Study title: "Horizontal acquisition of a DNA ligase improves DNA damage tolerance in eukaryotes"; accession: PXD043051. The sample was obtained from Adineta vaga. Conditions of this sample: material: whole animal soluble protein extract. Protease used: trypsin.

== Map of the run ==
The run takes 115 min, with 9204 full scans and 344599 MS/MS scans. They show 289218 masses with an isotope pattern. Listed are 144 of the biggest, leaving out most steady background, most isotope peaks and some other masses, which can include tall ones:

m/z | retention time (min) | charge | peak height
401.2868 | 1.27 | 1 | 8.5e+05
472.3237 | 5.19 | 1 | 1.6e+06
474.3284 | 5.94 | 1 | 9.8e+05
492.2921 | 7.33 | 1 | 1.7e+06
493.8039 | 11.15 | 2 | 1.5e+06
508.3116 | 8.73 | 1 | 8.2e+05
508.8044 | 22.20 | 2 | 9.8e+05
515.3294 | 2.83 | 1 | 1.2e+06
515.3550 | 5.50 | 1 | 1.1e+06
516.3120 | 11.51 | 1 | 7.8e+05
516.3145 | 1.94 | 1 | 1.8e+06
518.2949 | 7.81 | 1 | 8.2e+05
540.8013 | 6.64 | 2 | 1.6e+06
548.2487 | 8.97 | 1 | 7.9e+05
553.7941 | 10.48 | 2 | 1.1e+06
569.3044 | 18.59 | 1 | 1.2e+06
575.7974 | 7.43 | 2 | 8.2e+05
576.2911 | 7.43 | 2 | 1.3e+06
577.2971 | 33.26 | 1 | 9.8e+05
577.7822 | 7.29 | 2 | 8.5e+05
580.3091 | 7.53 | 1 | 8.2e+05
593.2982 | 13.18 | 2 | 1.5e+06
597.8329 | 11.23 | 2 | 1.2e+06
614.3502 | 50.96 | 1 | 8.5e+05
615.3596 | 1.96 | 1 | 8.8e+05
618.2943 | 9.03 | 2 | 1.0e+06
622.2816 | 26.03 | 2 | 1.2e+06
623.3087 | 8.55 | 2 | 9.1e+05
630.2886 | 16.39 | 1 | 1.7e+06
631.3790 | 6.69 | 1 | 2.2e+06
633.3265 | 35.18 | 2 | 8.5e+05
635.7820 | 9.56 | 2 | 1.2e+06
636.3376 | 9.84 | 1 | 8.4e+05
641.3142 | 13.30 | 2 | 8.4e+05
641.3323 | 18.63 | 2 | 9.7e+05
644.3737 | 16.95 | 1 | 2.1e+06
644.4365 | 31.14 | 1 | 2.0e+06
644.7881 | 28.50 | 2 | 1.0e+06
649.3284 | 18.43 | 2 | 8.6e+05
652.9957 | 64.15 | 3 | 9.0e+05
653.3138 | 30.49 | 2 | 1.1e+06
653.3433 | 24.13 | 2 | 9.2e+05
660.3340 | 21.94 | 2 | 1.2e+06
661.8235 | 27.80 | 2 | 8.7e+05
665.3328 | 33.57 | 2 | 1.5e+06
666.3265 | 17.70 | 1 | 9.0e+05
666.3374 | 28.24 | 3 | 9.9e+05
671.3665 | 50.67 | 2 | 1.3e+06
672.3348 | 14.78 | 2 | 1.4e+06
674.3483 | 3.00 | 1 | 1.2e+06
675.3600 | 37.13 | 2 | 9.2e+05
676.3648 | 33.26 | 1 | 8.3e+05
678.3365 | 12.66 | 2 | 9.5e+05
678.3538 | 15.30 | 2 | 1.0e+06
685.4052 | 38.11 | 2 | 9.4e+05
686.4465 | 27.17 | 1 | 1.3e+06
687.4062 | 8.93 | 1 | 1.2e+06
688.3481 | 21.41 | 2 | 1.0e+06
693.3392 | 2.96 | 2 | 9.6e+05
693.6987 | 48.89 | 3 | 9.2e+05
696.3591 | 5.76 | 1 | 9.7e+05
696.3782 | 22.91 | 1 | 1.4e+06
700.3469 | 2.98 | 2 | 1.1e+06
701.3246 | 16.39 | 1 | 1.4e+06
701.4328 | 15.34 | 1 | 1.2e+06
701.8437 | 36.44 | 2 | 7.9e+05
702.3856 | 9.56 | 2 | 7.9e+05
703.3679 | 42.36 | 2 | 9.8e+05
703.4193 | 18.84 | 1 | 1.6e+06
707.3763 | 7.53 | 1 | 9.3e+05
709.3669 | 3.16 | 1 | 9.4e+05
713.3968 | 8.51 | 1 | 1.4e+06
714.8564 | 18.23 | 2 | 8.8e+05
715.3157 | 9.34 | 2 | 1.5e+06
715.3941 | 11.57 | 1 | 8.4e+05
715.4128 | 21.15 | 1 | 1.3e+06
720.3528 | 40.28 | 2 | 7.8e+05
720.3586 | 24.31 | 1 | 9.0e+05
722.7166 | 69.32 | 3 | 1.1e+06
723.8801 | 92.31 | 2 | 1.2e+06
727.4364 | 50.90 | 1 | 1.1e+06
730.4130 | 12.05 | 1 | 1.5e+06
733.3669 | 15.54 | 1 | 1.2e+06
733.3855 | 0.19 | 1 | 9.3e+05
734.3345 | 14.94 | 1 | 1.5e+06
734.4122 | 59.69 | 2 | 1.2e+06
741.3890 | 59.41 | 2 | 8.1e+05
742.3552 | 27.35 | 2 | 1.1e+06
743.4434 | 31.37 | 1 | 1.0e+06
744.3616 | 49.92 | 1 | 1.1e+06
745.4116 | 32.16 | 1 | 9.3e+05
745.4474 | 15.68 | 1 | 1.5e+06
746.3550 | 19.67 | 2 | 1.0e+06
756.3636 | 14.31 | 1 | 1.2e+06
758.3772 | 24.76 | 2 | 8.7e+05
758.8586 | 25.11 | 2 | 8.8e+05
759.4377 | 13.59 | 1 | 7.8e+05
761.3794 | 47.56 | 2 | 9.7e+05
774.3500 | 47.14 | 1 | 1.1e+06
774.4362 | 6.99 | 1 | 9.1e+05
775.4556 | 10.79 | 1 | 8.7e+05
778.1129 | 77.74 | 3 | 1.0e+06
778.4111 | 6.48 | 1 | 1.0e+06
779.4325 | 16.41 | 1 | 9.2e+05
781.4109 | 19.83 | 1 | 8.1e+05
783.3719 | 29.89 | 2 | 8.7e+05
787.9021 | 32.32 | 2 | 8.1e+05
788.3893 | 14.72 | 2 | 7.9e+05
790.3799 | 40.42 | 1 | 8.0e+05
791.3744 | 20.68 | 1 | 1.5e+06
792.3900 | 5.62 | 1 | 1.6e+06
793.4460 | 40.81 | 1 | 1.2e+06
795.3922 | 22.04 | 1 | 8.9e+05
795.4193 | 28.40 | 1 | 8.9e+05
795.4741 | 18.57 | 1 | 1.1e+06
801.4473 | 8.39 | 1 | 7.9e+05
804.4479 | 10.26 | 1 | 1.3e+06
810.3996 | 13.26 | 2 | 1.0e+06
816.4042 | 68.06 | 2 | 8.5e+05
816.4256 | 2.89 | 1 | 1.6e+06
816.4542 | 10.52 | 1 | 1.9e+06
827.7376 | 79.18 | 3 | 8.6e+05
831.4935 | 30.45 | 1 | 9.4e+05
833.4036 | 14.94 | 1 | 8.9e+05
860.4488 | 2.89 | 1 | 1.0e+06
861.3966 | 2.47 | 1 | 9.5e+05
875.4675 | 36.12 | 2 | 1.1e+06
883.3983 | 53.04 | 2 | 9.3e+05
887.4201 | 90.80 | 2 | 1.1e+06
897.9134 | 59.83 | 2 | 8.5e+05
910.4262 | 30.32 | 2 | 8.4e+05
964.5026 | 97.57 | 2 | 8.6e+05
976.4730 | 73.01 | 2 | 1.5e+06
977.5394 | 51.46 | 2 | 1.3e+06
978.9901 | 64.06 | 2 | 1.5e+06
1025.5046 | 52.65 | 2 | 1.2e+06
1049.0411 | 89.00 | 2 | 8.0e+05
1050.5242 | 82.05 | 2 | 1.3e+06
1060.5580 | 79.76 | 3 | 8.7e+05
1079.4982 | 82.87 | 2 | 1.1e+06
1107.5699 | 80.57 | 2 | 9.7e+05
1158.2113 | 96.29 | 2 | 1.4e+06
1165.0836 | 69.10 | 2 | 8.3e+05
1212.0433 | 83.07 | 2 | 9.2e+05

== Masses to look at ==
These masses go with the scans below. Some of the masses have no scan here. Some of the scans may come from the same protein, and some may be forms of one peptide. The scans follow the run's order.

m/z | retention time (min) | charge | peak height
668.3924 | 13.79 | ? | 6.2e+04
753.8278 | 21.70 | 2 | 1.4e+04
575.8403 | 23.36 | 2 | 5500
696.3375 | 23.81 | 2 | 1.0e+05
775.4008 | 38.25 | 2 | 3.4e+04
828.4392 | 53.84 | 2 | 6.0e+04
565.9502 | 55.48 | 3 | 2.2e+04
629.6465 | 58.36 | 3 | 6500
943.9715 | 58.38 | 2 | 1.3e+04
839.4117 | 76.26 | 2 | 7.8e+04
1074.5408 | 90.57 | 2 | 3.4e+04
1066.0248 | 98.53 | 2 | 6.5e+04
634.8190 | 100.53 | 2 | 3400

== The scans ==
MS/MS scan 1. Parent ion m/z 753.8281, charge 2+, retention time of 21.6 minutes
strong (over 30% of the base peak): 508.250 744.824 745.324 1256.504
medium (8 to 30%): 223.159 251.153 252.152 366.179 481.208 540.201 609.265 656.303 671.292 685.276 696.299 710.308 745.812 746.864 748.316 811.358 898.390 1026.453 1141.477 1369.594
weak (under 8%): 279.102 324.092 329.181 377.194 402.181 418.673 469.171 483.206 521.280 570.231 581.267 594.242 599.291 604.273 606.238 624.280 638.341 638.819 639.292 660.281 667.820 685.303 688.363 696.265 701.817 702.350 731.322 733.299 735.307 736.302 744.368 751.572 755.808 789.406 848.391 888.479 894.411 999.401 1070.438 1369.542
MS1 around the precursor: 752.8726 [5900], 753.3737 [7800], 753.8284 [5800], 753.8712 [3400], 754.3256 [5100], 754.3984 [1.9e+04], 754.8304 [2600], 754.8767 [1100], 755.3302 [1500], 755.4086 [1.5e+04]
Fragment annotation: -
Sequences that fit: none found

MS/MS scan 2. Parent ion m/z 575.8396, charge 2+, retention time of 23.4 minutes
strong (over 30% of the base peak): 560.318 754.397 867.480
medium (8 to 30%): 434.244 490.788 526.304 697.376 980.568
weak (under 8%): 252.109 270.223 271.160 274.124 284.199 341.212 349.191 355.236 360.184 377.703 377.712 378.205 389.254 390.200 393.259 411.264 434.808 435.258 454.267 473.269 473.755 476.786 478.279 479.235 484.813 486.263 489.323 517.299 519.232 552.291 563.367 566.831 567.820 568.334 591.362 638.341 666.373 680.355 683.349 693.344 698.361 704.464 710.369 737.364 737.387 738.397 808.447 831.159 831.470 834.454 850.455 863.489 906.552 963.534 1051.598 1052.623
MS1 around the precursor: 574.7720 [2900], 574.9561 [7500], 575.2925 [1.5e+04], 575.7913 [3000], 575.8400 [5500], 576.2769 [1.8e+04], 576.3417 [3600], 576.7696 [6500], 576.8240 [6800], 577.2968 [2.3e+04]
Fragment annotation: {"389.254": "y3 +TLR", "560.318": "y5 +GN", "697.376": "y6 +H", "349.191": "y6 2+", "754.397": "y7 +G", "377.703": "y7 2+", "867.480": "y8 +I", "434.244": "y8 2+", "980.568": "y9 +L", "490.788": "y9 2+", "1051.598": "y10 +A", "526.304": "y10 2+", "284.199": "b3 +VAL", "591.362": "b6 +IGH", "486.263": "y4-NH3", "680.355": "y6-NH3", "737.364": "y7-NH3", "850.455": "y8-NH3", "963.534": "y9-NH3", "517.299": "y10-H2O 2+", "563.367": "a6", "566.831": "p-H2O 2+", "252.109": "internal-GHG", "355.236": "internal-ALIG"}
Sequences that fit: {"VALIGHGNTLR": "confident"}
Protein: 39S ribosomal protein L2, mitochondrial (EDS130_LOCUS4294, A0A815A5F0, Adineta ricciae)

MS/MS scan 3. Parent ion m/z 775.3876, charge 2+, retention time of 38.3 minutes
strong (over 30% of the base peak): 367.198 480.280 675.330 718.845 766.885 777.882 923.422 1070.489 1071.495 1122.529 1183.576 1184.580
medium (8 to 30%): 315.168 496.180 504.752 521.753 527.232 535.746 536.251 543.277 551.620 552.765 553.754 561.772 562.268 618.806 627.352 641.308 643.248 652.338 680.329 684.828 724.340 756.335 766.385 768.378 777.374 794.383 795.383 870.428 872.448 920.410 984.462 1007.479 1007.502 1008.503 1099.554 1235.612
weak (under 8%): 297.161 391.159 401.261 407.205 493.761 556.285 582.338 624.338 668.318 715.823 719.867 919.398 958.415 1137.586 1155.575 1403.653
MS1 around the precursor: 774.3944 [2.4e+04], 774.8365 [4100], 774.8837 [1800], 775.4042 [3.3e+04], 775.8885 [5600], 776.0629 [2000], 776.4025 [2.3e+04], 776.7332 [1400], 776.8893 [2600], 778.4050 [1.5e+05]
Fragment annotation: {"367.198": "y3 +YGK", "480.280": "y4 +I", "627.352": "y5 +F", "870.428": "y7 +NE", "1007.502": "y8 +H", "1235.612": "y10 +VE", "675.330": "y11 2+ +N", "718.845": "y12 2+ +S", "315.168": "b3 +LSN", "543.277": "b5 +VE", "680.329": "b6 +H", "794.383": "b7 +N", "923.422": "b8 +E", "1070.489": "b9 +F", "535.746": "b9 2+", "1183.576": "b10 +I", "1403.653": "b12 +YG", "297.161": "b3-H2O", "527.232": "b9-NH3 2+", "652.338": "a6", "1155.575": "a10", "766.385": "p-H2O 2+", "766.885": "p-NH3 2+", "391.159": "internal-NEF", "1071.495": "b9 13C", "1184.580": "b10 13C"}
Sequences that fit: {"LSNVEHNEFIYGK": "confident"}
Protein: 39S ribosomal protein L2, mitochondrial (EDS130_LOCUS4294, A0A815A5F0, Adineta ricciae)

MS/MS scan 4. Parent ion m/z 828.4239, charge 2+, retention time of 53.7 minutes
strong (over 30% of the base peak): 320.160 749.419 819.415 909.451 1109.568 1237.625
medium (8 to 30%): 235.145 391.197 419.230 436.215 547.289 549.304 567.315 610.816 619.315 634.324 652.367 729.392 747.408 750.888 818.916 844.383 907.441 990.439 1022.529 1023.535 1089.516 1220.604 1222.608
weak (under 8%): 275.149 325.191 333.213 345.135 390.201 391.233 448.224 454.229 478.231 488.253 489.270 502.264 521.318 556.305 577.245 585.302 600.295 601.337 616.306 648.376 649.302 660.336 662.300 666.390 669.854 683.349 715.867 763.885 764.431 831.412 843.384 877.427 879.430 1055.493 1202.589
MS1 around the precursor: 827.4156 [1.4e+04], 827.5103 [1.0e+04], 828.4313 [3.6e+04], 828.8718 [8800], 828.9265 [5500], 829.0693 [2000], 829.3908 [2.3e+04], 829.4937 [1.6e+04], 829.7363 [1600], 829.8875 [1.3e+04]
Fragment annotation: {"333.213": "y3 +VSK", "652.367": "y6 +GYV", "749.419": "y7 +P", "909.451": "y8 +C(+57.02)", "1022.529": "y9 +L", "1109.568": "y10 +S", "1237.625": "y11 +Q", "619.315": "y11 2+", "320.160": "b3 +GVY", "419.230": "b4 +V", "547.289": "b5 +Q", "634.324": "b6 +S", "747.408": "b7 +L", "907.441": "b8 +C(+57.02)", "1220.604": "y11-NH3", "660.336": "y12-NH3 2+", "616.306": "b6-H2O", "729.392": "b7-H2O", "391.233": "a4", "819.415": "p-H2O 2+", "391.197": "internal-YVQ", "478.231": "internal-YVQS"}
Sequences that fit: {"GVYVQSLC(+57.02)PGYVVSK": "confident"}
Protein: Fumarylacetoacetase (XAT740_LOCUS54203, A0A816EDM8, Adineta ricciae)

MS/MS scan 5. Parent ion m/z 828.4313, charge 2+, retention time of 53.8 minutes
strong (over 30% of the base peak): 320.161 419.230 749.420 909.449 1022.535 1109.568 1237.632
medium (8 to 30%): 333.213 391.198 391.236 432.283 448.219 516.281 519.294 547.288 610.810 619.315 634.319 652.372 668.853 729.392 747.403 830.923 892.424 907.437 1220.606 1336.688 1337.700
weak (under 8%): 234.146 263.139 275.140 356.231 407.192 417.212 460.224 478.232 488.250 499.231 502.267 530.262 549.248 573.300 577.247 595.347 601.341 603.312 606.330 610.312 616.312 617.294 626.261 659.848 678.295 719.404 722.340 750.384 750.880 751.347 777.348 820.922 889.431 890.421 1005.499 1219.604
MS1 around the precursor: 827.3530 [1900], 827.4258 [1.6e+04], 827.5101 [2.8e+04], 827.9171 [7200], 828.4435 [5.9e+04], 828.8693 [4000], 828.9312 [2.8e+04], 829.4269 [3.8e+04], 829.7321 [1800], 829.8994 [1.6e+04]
Same precursor as scan 4 and at about the same time. Shared peaks include scan 4's y3, y6, y7, y8, y9, y10, y11 and y11 2+.
Fragment annotation: {"234.146": "y2 +SK", "333.213": "y3 +V", "432.283": "y4 +V", "595.347": "y5 +Y", "652.372": "y6 +G", "749.420": "y7 +P", "909.449": "y8 +C(+57.02)", "1022.535": "y9 +L", "1109.568": "y10 +S", "1237.632": "y11 +Q", "619.315": "y11 2+", "1336.688": "y12 +V", "668.853": "y12 2+", "750.384": "y13 2+ +Y", "320.161": "b3 +GVY", "419.230": "b4 +V", "547.288": "b5 +Q", "634.319": "b6 +S", "747.403": "b7 +L", "907.437": "b8 +C(+57.02)", "892.424": "y8-NH3", "1005.499": "y9-NH3", "1219.604": "y11-H2O", "1220.606": "y11-NH3", "610.312": "y11-H2O 2+", "610.810": "y11-NH3 2+", "659.848": "y12-H2O 2+", "530.262": "b5-NH3", "616.312": "b6-H2O", "617.294": "b6-NH3", "729.392": "b7-H2O", "889.431": "b8-H2O", "391.236": "a4", "519.294": "a5", "719.404": "a7", "263.139": "internal-VY", "391.198": "internal-YVQ", "417.212": "internal-PGYV", "478.232": "internal-YVQS", "516.281": "internal-PGYVV", "603.312": "internal-PGYVVS", "750.880": "y13 2+ 13C", "1337.700": "y12 13C"}
Sequences that fit: {"GVYVQSLC(+57.02)PGYVVSK": "confident"}
Protein: Fumarylacetoacetase (XAT740_LOCUS54203, A0A816EDM8, Adineta ricciae)

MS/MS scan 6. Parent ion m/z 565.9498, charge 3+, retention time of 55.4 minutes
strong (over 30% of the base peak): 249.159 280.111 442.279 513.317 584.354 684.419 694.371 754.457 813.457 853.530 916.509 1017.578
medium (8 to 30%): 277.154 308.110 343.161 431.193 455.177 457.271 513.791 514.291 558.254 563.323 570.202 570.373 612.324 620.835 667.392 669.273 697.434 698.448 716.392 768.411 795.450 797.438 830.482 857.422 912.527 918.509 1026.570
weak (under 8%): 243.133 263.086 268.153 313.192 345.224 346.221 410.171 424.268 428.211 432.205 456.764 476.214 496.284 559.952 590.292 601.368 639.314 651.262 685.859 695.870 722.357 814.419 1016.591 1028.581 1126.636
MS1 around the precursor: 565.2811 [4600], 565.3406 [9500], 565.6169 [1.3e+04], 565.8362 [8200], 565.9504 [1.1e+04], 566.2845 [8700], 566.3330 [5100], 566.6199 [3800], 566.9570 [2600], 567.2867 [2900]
Fragment annotation: {"345.224": "y3 +LGR", "442.279": "y4 +P", "570.373": "y5 +K", "1126.636": "y10", "768.411": "y13 2+ +FFD", "308.110": "b2 +C(+57.02)F", "455.177": "b3 +F", "570.202": "b4 +D", "669.273": "b5 +V", "424.268": "y4-H2O", "667.392": "y6-H2O", "612.324": "y11-H2O 2+", "685.859": "y12-H2O 2+", "651.262": "b5-H2O", "280.111": "a2", "343.161": "internal-NVE", "410.171": "internal-FFD", "476.214": "internal-FDVN"}
Sequences that fit: {"C(+57.02)FFDVNVEDKPLGR": "probable"}
Protein: Peptidyl-prolyl cis-trans isomerase (EDS130_LOCUS31716, A0A815F8C5, Adineta ricciae)
Further peaks fit a co-eluting peptide: LYVGLAPLQR (2+, m/z 565.34): b2 277.154, y4 513.317, y5 584.354, y6 697.434, y7 754.457, y8 853.530, y9 1016.591

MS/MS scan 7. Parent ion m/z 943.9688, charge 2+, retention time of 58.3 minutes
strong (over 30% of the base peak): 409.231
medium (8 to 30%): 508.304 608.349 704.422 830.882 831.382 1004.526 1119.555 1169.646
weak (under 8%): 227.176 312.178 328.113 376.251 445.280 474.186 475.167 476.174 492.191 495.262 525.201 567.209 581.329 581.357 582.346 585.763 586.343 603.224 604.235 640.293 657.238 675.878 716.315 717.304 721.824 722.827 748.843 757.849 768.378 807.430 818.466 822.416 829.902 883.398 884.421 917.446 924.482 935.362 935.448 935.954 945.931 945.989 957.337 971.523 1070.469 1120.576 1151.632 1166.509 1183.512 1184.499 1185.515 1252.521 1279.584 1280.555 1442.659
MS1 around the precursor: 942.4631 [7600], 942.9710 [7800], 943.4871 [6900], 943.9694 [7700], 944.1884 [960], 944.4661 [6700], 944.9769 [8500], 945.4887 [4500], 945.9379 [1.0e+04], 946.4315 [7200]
Fragment annotation: {"312.178": "y2 +HR", "409.231": "y3 +P", "508.304": "y4 +V", "704.422": "y6 +PV", "818.466": "y7 +N", "1004.526": "y9 +GE", "1119.555": "y10 +D", "1279.584": "y11 +C(+57.02)", "640.293": "y11 2+", "1442.659": "y12 +Y", "721.824": "y12 2+", "830.882": "y14 2+ +FA", "227.176": "b2 +LL", "445.280": "b4 +FA", "608.349": "b5 +Y", "768.378": "b6 +C(+57.02)", "883.398": "b7 +D", "1183.512": "b10 +GEN", "1280.555": "b11 +P", "748.843": "y13-NH3 2+", "935.448": "p-NH3 2+", "495.262": "internal-LFAY", "831.382": "y14 2+ 13C", "935.954": "p-NH3 2+ 13C"}
Sequences that fit: {"LLFAYC(+57.02)DGENPVVPHR": "confident"}
Protein: Uncharacterized protein (EDS130_LOCUS4939, A0A813SPD3, Adineta ricciae)

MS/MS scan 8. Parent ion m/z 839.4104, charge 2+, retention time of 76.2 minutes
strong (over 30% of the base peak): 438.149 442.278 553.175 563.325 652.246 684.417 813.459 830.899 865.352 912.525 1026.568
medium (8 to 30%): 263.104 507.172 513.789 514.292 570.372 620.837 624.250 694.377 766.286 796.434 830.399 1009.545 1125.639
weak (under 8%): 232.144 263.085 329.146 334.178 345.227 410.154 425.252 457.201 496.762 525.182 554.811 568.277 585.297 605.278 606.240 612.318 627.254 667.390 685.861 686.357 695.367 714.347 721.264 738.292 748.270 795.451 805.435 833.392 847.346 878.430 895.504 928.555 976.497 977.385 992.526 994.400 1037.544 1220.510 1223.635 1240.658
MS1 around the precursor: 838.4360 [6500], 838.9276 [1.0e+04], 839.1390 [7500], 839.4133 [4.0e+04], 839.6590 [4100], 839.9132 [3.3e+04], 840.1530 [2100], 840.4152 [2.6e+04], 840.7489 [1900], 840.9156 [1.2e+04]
Relative to scan 6, the neutral mass is about 18.02 Da lighter. Shared peaks include that scan's y3, y4 and y5.
Fragment annotation: {"232.144": "y2 +GR", "345.227": "y3 +L", "442.278": "y4 +P", "570.372": "y5 +K", "667.390": "y6 +D(-18.01)", "796.434": "y7 +E", "895.504": "y8 +V", "1009.545": "y9 +N", "554.811": "y10 2+ +V", "1223.635": "y11 +D", "612.318": "y11 2+", "685.861": "y12 2+ +F", "425.252": "y4-NH3", "992.526": "y9-NH3", "496.762": "y9-NH3 2+", "766.286": "b6-NH3", "865.352": "b7-NH3", "994.400": "b8-NH3", "830.399": "p-H2O 2+", "830.899": "p-NH3 2+", "329.146": "internal-DVN", "686.357": "y12 2+ 13C"}
Sequences that fit: {"C(+57.02)FFDVNVED(-18.01)KPLGR": "probable"}
Protein: Peptidyl-prolyl cis-trans isomerase (EDS130_LOCUS31716, A0A815F8C5, Adineta ricciae)

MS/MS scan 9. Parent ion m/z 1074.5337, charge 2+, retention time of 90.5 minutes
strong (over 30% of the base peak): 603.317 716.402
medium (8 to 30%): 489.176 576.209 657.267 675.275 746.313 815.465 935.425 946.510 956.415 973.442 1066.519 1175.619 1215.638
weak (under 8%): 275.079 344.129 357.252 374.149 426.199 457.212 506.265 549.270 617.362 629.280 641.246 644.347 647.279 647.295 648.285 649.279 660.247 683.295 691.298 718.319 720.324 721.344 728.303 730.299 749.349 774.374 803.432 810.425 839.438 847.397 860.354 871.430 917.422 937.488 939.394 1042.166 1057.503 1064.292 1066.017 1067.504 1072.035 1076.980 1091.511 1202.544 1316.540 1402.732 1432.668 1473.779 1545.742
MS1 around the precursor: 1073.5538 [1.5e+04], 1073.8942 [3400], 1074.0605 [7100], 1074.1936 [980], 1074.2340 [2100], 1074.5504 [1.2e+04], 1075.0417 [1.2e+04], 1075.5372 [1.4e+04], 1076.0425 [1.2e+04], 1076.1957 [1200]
Fragment annotation: {"506.265": "y4", "603.317": "y5 +P", "716.402": "y6 +L", "815.465": "y7 +V", "946.510": "y8 +M", "1175.619": "y10 +TQ", "1402.732": "y12 +NL", "1473.779": "y13 +A", "937.488": "y17 2+", "275.079": "b2 +C(+57.02)N", "374.149": "b3 +V", "489.176": "b4 +D", "576.209": "b5 +S", "675.275": "b6 +V", "746.313": "b7 +A", "860.354": "b8 +N", "973.442": "b9 +L", "1202.544": "b11 +TQ", "1432.668": "b13 +MV", "1545.742": "b14 +L", "657.267": "b6-H2O", "728.303": "b7-H2O", "956.415": "b9-NH3", "647.279": "a6", "718.319": "a7", "1066.017": "p-NH3 2+", "344.129": "internal-PDM", "457.212": "internal-LPDM", "1066.519": "p-NH3 2+ 13C"}
Sequences that fit: {"C(+57.02)NVDSVANLTQMVLPDMIK": "confident"}
Protein: Fumarylacetoacetase (XAT740_LOCUS54203, A0A816EDM8, Adineta ricciae)

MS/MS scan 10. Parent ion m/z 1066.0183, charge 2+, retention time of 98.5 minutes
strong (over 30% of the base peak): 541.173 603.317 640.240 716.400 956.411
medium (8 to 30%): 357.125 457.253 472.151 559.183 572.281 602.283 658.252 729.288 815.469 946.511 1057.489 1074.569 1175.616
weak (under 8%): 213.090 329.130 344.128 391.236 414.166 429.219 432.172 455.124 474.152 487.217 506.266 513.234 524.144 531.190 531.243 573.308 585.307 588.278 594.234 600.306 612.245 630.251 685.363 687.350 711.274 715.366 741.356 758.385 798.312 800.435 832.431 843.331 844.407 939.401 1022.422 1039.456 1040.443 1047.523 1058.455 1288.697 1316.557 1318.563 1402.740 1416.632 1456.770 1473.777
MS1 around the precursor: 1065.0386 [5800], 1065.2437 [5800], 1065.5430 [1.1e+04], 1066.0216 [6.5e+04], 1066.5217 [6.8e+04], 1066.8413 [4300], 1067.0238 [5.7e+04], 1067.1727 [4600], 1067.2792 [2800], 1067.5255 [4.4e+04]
Compared with scan 9, the neutral mass is about 17.03 Da lighter. Recurring here: that scan's y4, y5, y6, y7, y8, y10, y12 and y13. Shifted by that mass: that scan's b3 to 357.125, b4 to 472.151, b5 to 559.183, b6 to 658.252, b7 to 729.288.
Fragment annotation: {"391.236": "y3 +MIK", "506.266": "y4 +D", "603.317": "y5 +P", "716.400": "y6 +L", "815.469": "y7 +V", "946.511": "y8 +M", "1074.569": "y9 +Q", "1175.616": "y10 +T", "1288.697": "y11 +L", "1402.740": "y12 +N", "1473.777": "y13 +A", "357.125": "b3 +C(+57.02)N(-17.03)V", "472.151": "b4 +D", "559.183": "b5 +S", "658.252": "b6 +V", "729.288": "b7 +A", "843.331": "b8 +N", "956.411": "b9 +L", "1316.557": "b12 +TQM", "585.307": "y5-H2O", "1456.770": "y13-NH3", "455.124": "b4-NH3", "541.173": "b5-H2O", "640.240": "b6-H2O", "711.274": "b7-H2O", "939.401": "b9-NH3", "1039.456": "b10-H2O", "1040.443": "b10-NH3", "329.130": "a3", "531.190": "a5", "630.251": "a6", "1057.489": "p-NH3 2+", "344.128": "internal-PDM"}
Sequences that fit: {"C(+57.02)N(-17.03)VDSVANLTQMVLPDMIK": "likely"}
Protein: Fumarylacetoacetase (XAT740_LOCUS54203, A0A816EDM8, Adineta ricciae), if the peptide is right

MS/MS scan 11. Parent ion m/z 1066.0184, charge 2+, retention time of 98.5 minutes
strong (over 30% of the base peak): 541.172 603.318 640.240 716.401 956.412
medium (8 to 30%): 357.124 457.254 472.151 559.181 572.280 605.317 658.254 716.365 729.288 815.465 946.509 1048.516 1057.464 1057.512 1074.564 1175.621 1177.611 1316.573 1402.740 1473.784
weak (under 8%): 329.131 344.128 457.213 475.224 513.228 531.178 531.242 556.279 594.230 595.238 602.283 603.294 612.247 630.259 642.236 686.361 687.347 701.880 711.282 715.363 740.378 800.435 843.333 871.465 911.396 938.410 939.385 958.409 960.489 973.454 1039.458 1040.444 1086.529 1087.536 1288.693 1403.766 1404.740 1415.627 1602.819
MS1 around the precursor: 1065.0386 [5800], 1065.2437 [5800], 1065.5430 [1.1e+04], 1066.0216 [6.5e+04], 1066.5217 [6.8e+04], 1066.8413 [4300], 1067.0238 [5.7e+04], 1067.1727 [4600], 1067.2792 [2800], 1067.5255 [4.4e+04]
Against scan 9, this peptide measures about 17.03 Da lighter. The peaks in common include scan 9's y5, y6, y7, y8, y10, y12 and y13. Shifted by that mass: scan 9's b3 to 357.124, b4 to 472.151, b5 to 559.181, b6 to 658.254, b7 to 729.288.
Fragment annotation: {"603.318": "y5", "716.401": "y6 +L", "815.465": "y7 +V", "946.509": "y8 +M", "1074.564": "y9 +Q", "1175.621": "y10 +T", "1288.693": "y11 +L", "1402.740": "y12 +N", "701.880": "y12 2+", "1473.784": "y13 +A", "357.124": "b3 +C(+57.02)N(-17.03)V", "472.151": "b4 +D", "559.181": "b5 +S", "658.254": "b6 +V", "729.288": "b7 +A", "843.333": "b8 +N", "956.412": "b9 +L", "1057.464": "b10 +T", "1316.573": "b12 +QM", "1415.627": "b13 +V", "541.172": "b5-H2O", "640.240": "b6-H2O", "711.282": "b7-H2O", "938.410": "b9-H2O", "939.385": "b9-NH3", "1039.458": "b10-H2O", "1040.444": "b10-NH3", "329.131": "a3", "630.259": "a6", "1057.512": "p-NH3 2+", "344.128": "internal-PDM", "457.213": "internal-LPDM"}
Sequences that fit: {"C(+57.02)N(-17.03)VDSVANLTQMVLPDMIK": "likely"}
Protein: Fumarylacetoacetase (XAT740_LOCUS54203, A0A816EDM8, Adineta ricciae), if the peptide is right

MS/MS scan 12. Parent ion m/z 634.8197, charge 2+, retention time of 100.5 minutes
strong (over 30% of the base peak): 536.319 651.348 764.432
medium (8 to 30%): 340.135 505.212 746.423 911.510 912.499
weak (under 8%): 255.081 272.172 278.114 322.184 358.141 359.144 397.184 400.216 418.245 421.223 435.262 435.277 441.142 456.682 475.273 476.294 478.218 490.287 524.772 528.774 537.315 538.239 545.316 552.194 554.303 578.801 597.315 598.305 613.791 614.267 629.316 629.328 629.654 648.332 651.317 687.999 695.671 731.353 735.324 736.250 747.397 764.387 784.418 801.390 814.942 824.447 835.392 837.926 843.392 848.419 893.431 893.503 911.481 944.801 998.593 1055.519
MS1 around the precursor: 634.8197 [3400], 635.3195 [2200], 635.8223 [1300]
Fragment annotation: -
Sequences that fit: unassigned

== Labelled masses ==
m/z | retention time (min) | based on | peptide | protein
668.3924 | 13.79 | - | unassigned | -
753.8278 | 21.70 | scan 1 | unassigned | -
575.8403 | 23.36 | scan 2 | VALIGHGNTLR | 39S ribosomal protein L2, mitochondrial (A0A815A5F0)
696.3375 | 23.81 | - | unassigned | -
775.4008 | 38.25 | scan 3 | LSNVEHNEFIYGK | 39S ribosomal protein L2, mitochondrial (A0A815A5F0)
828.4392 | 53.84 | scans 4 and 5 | GVYVQSLC(+57.02)PGYVVSK | Fumarylacetoacetase (A0A816EDM8)
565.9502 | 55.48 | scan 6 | C(+57.02)FFDVNVEDKPLGR | Peptidyl-prolyl cis-trans isomerase (A0A815F8C5)
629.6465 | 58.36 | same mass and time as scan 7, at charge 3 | LLFAYC(+57.02)DGENPVVPHR | Uncharacterized protein (A0A813SPD3)
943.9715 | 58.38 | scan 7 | LLFAYC(+57.02)DGENPVVPHR | Uncharacterized protein (A0A813SPD3)
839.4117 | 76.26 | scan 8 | C(+57.02)FFDVNVED(-18.01)KPLGR | Peptidyl-prolyl cis-trans isomerase (A0A815F8C5)
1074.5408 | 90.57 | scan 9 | C(+57.02)NVDSVANLTQMVLPDMIK | Fumarylacetoacetase (A0A816EDM8)
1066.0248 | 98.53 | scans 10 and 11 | C(+57.02)N(-17.03)VDSVANLTQMVLPDMIK (uncertain) | Fumarylacetoacetase (A0A816EDM8), if the peptide is right
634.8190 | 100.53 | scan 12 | unassigned | -

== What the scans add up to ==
- Scans 2 and 3: 2 peptides of 39S ribosomal protein L2, mitochondrial (EDS130_LOCUS4294, A0A815A5F0, Adineta ricciae). These scans cover residues 171-181 and 279-291 of its 349 residues.
- Scans 4, 5 and 9: 2 peptides of Fumarylacetoacetase (XAT740_LOCUS54203, A0A816EDM8, Adineta ricciae). These scans cover residues 150-168 and 214-228 of its 520 residues. Scans 10 and 11 may belong here too.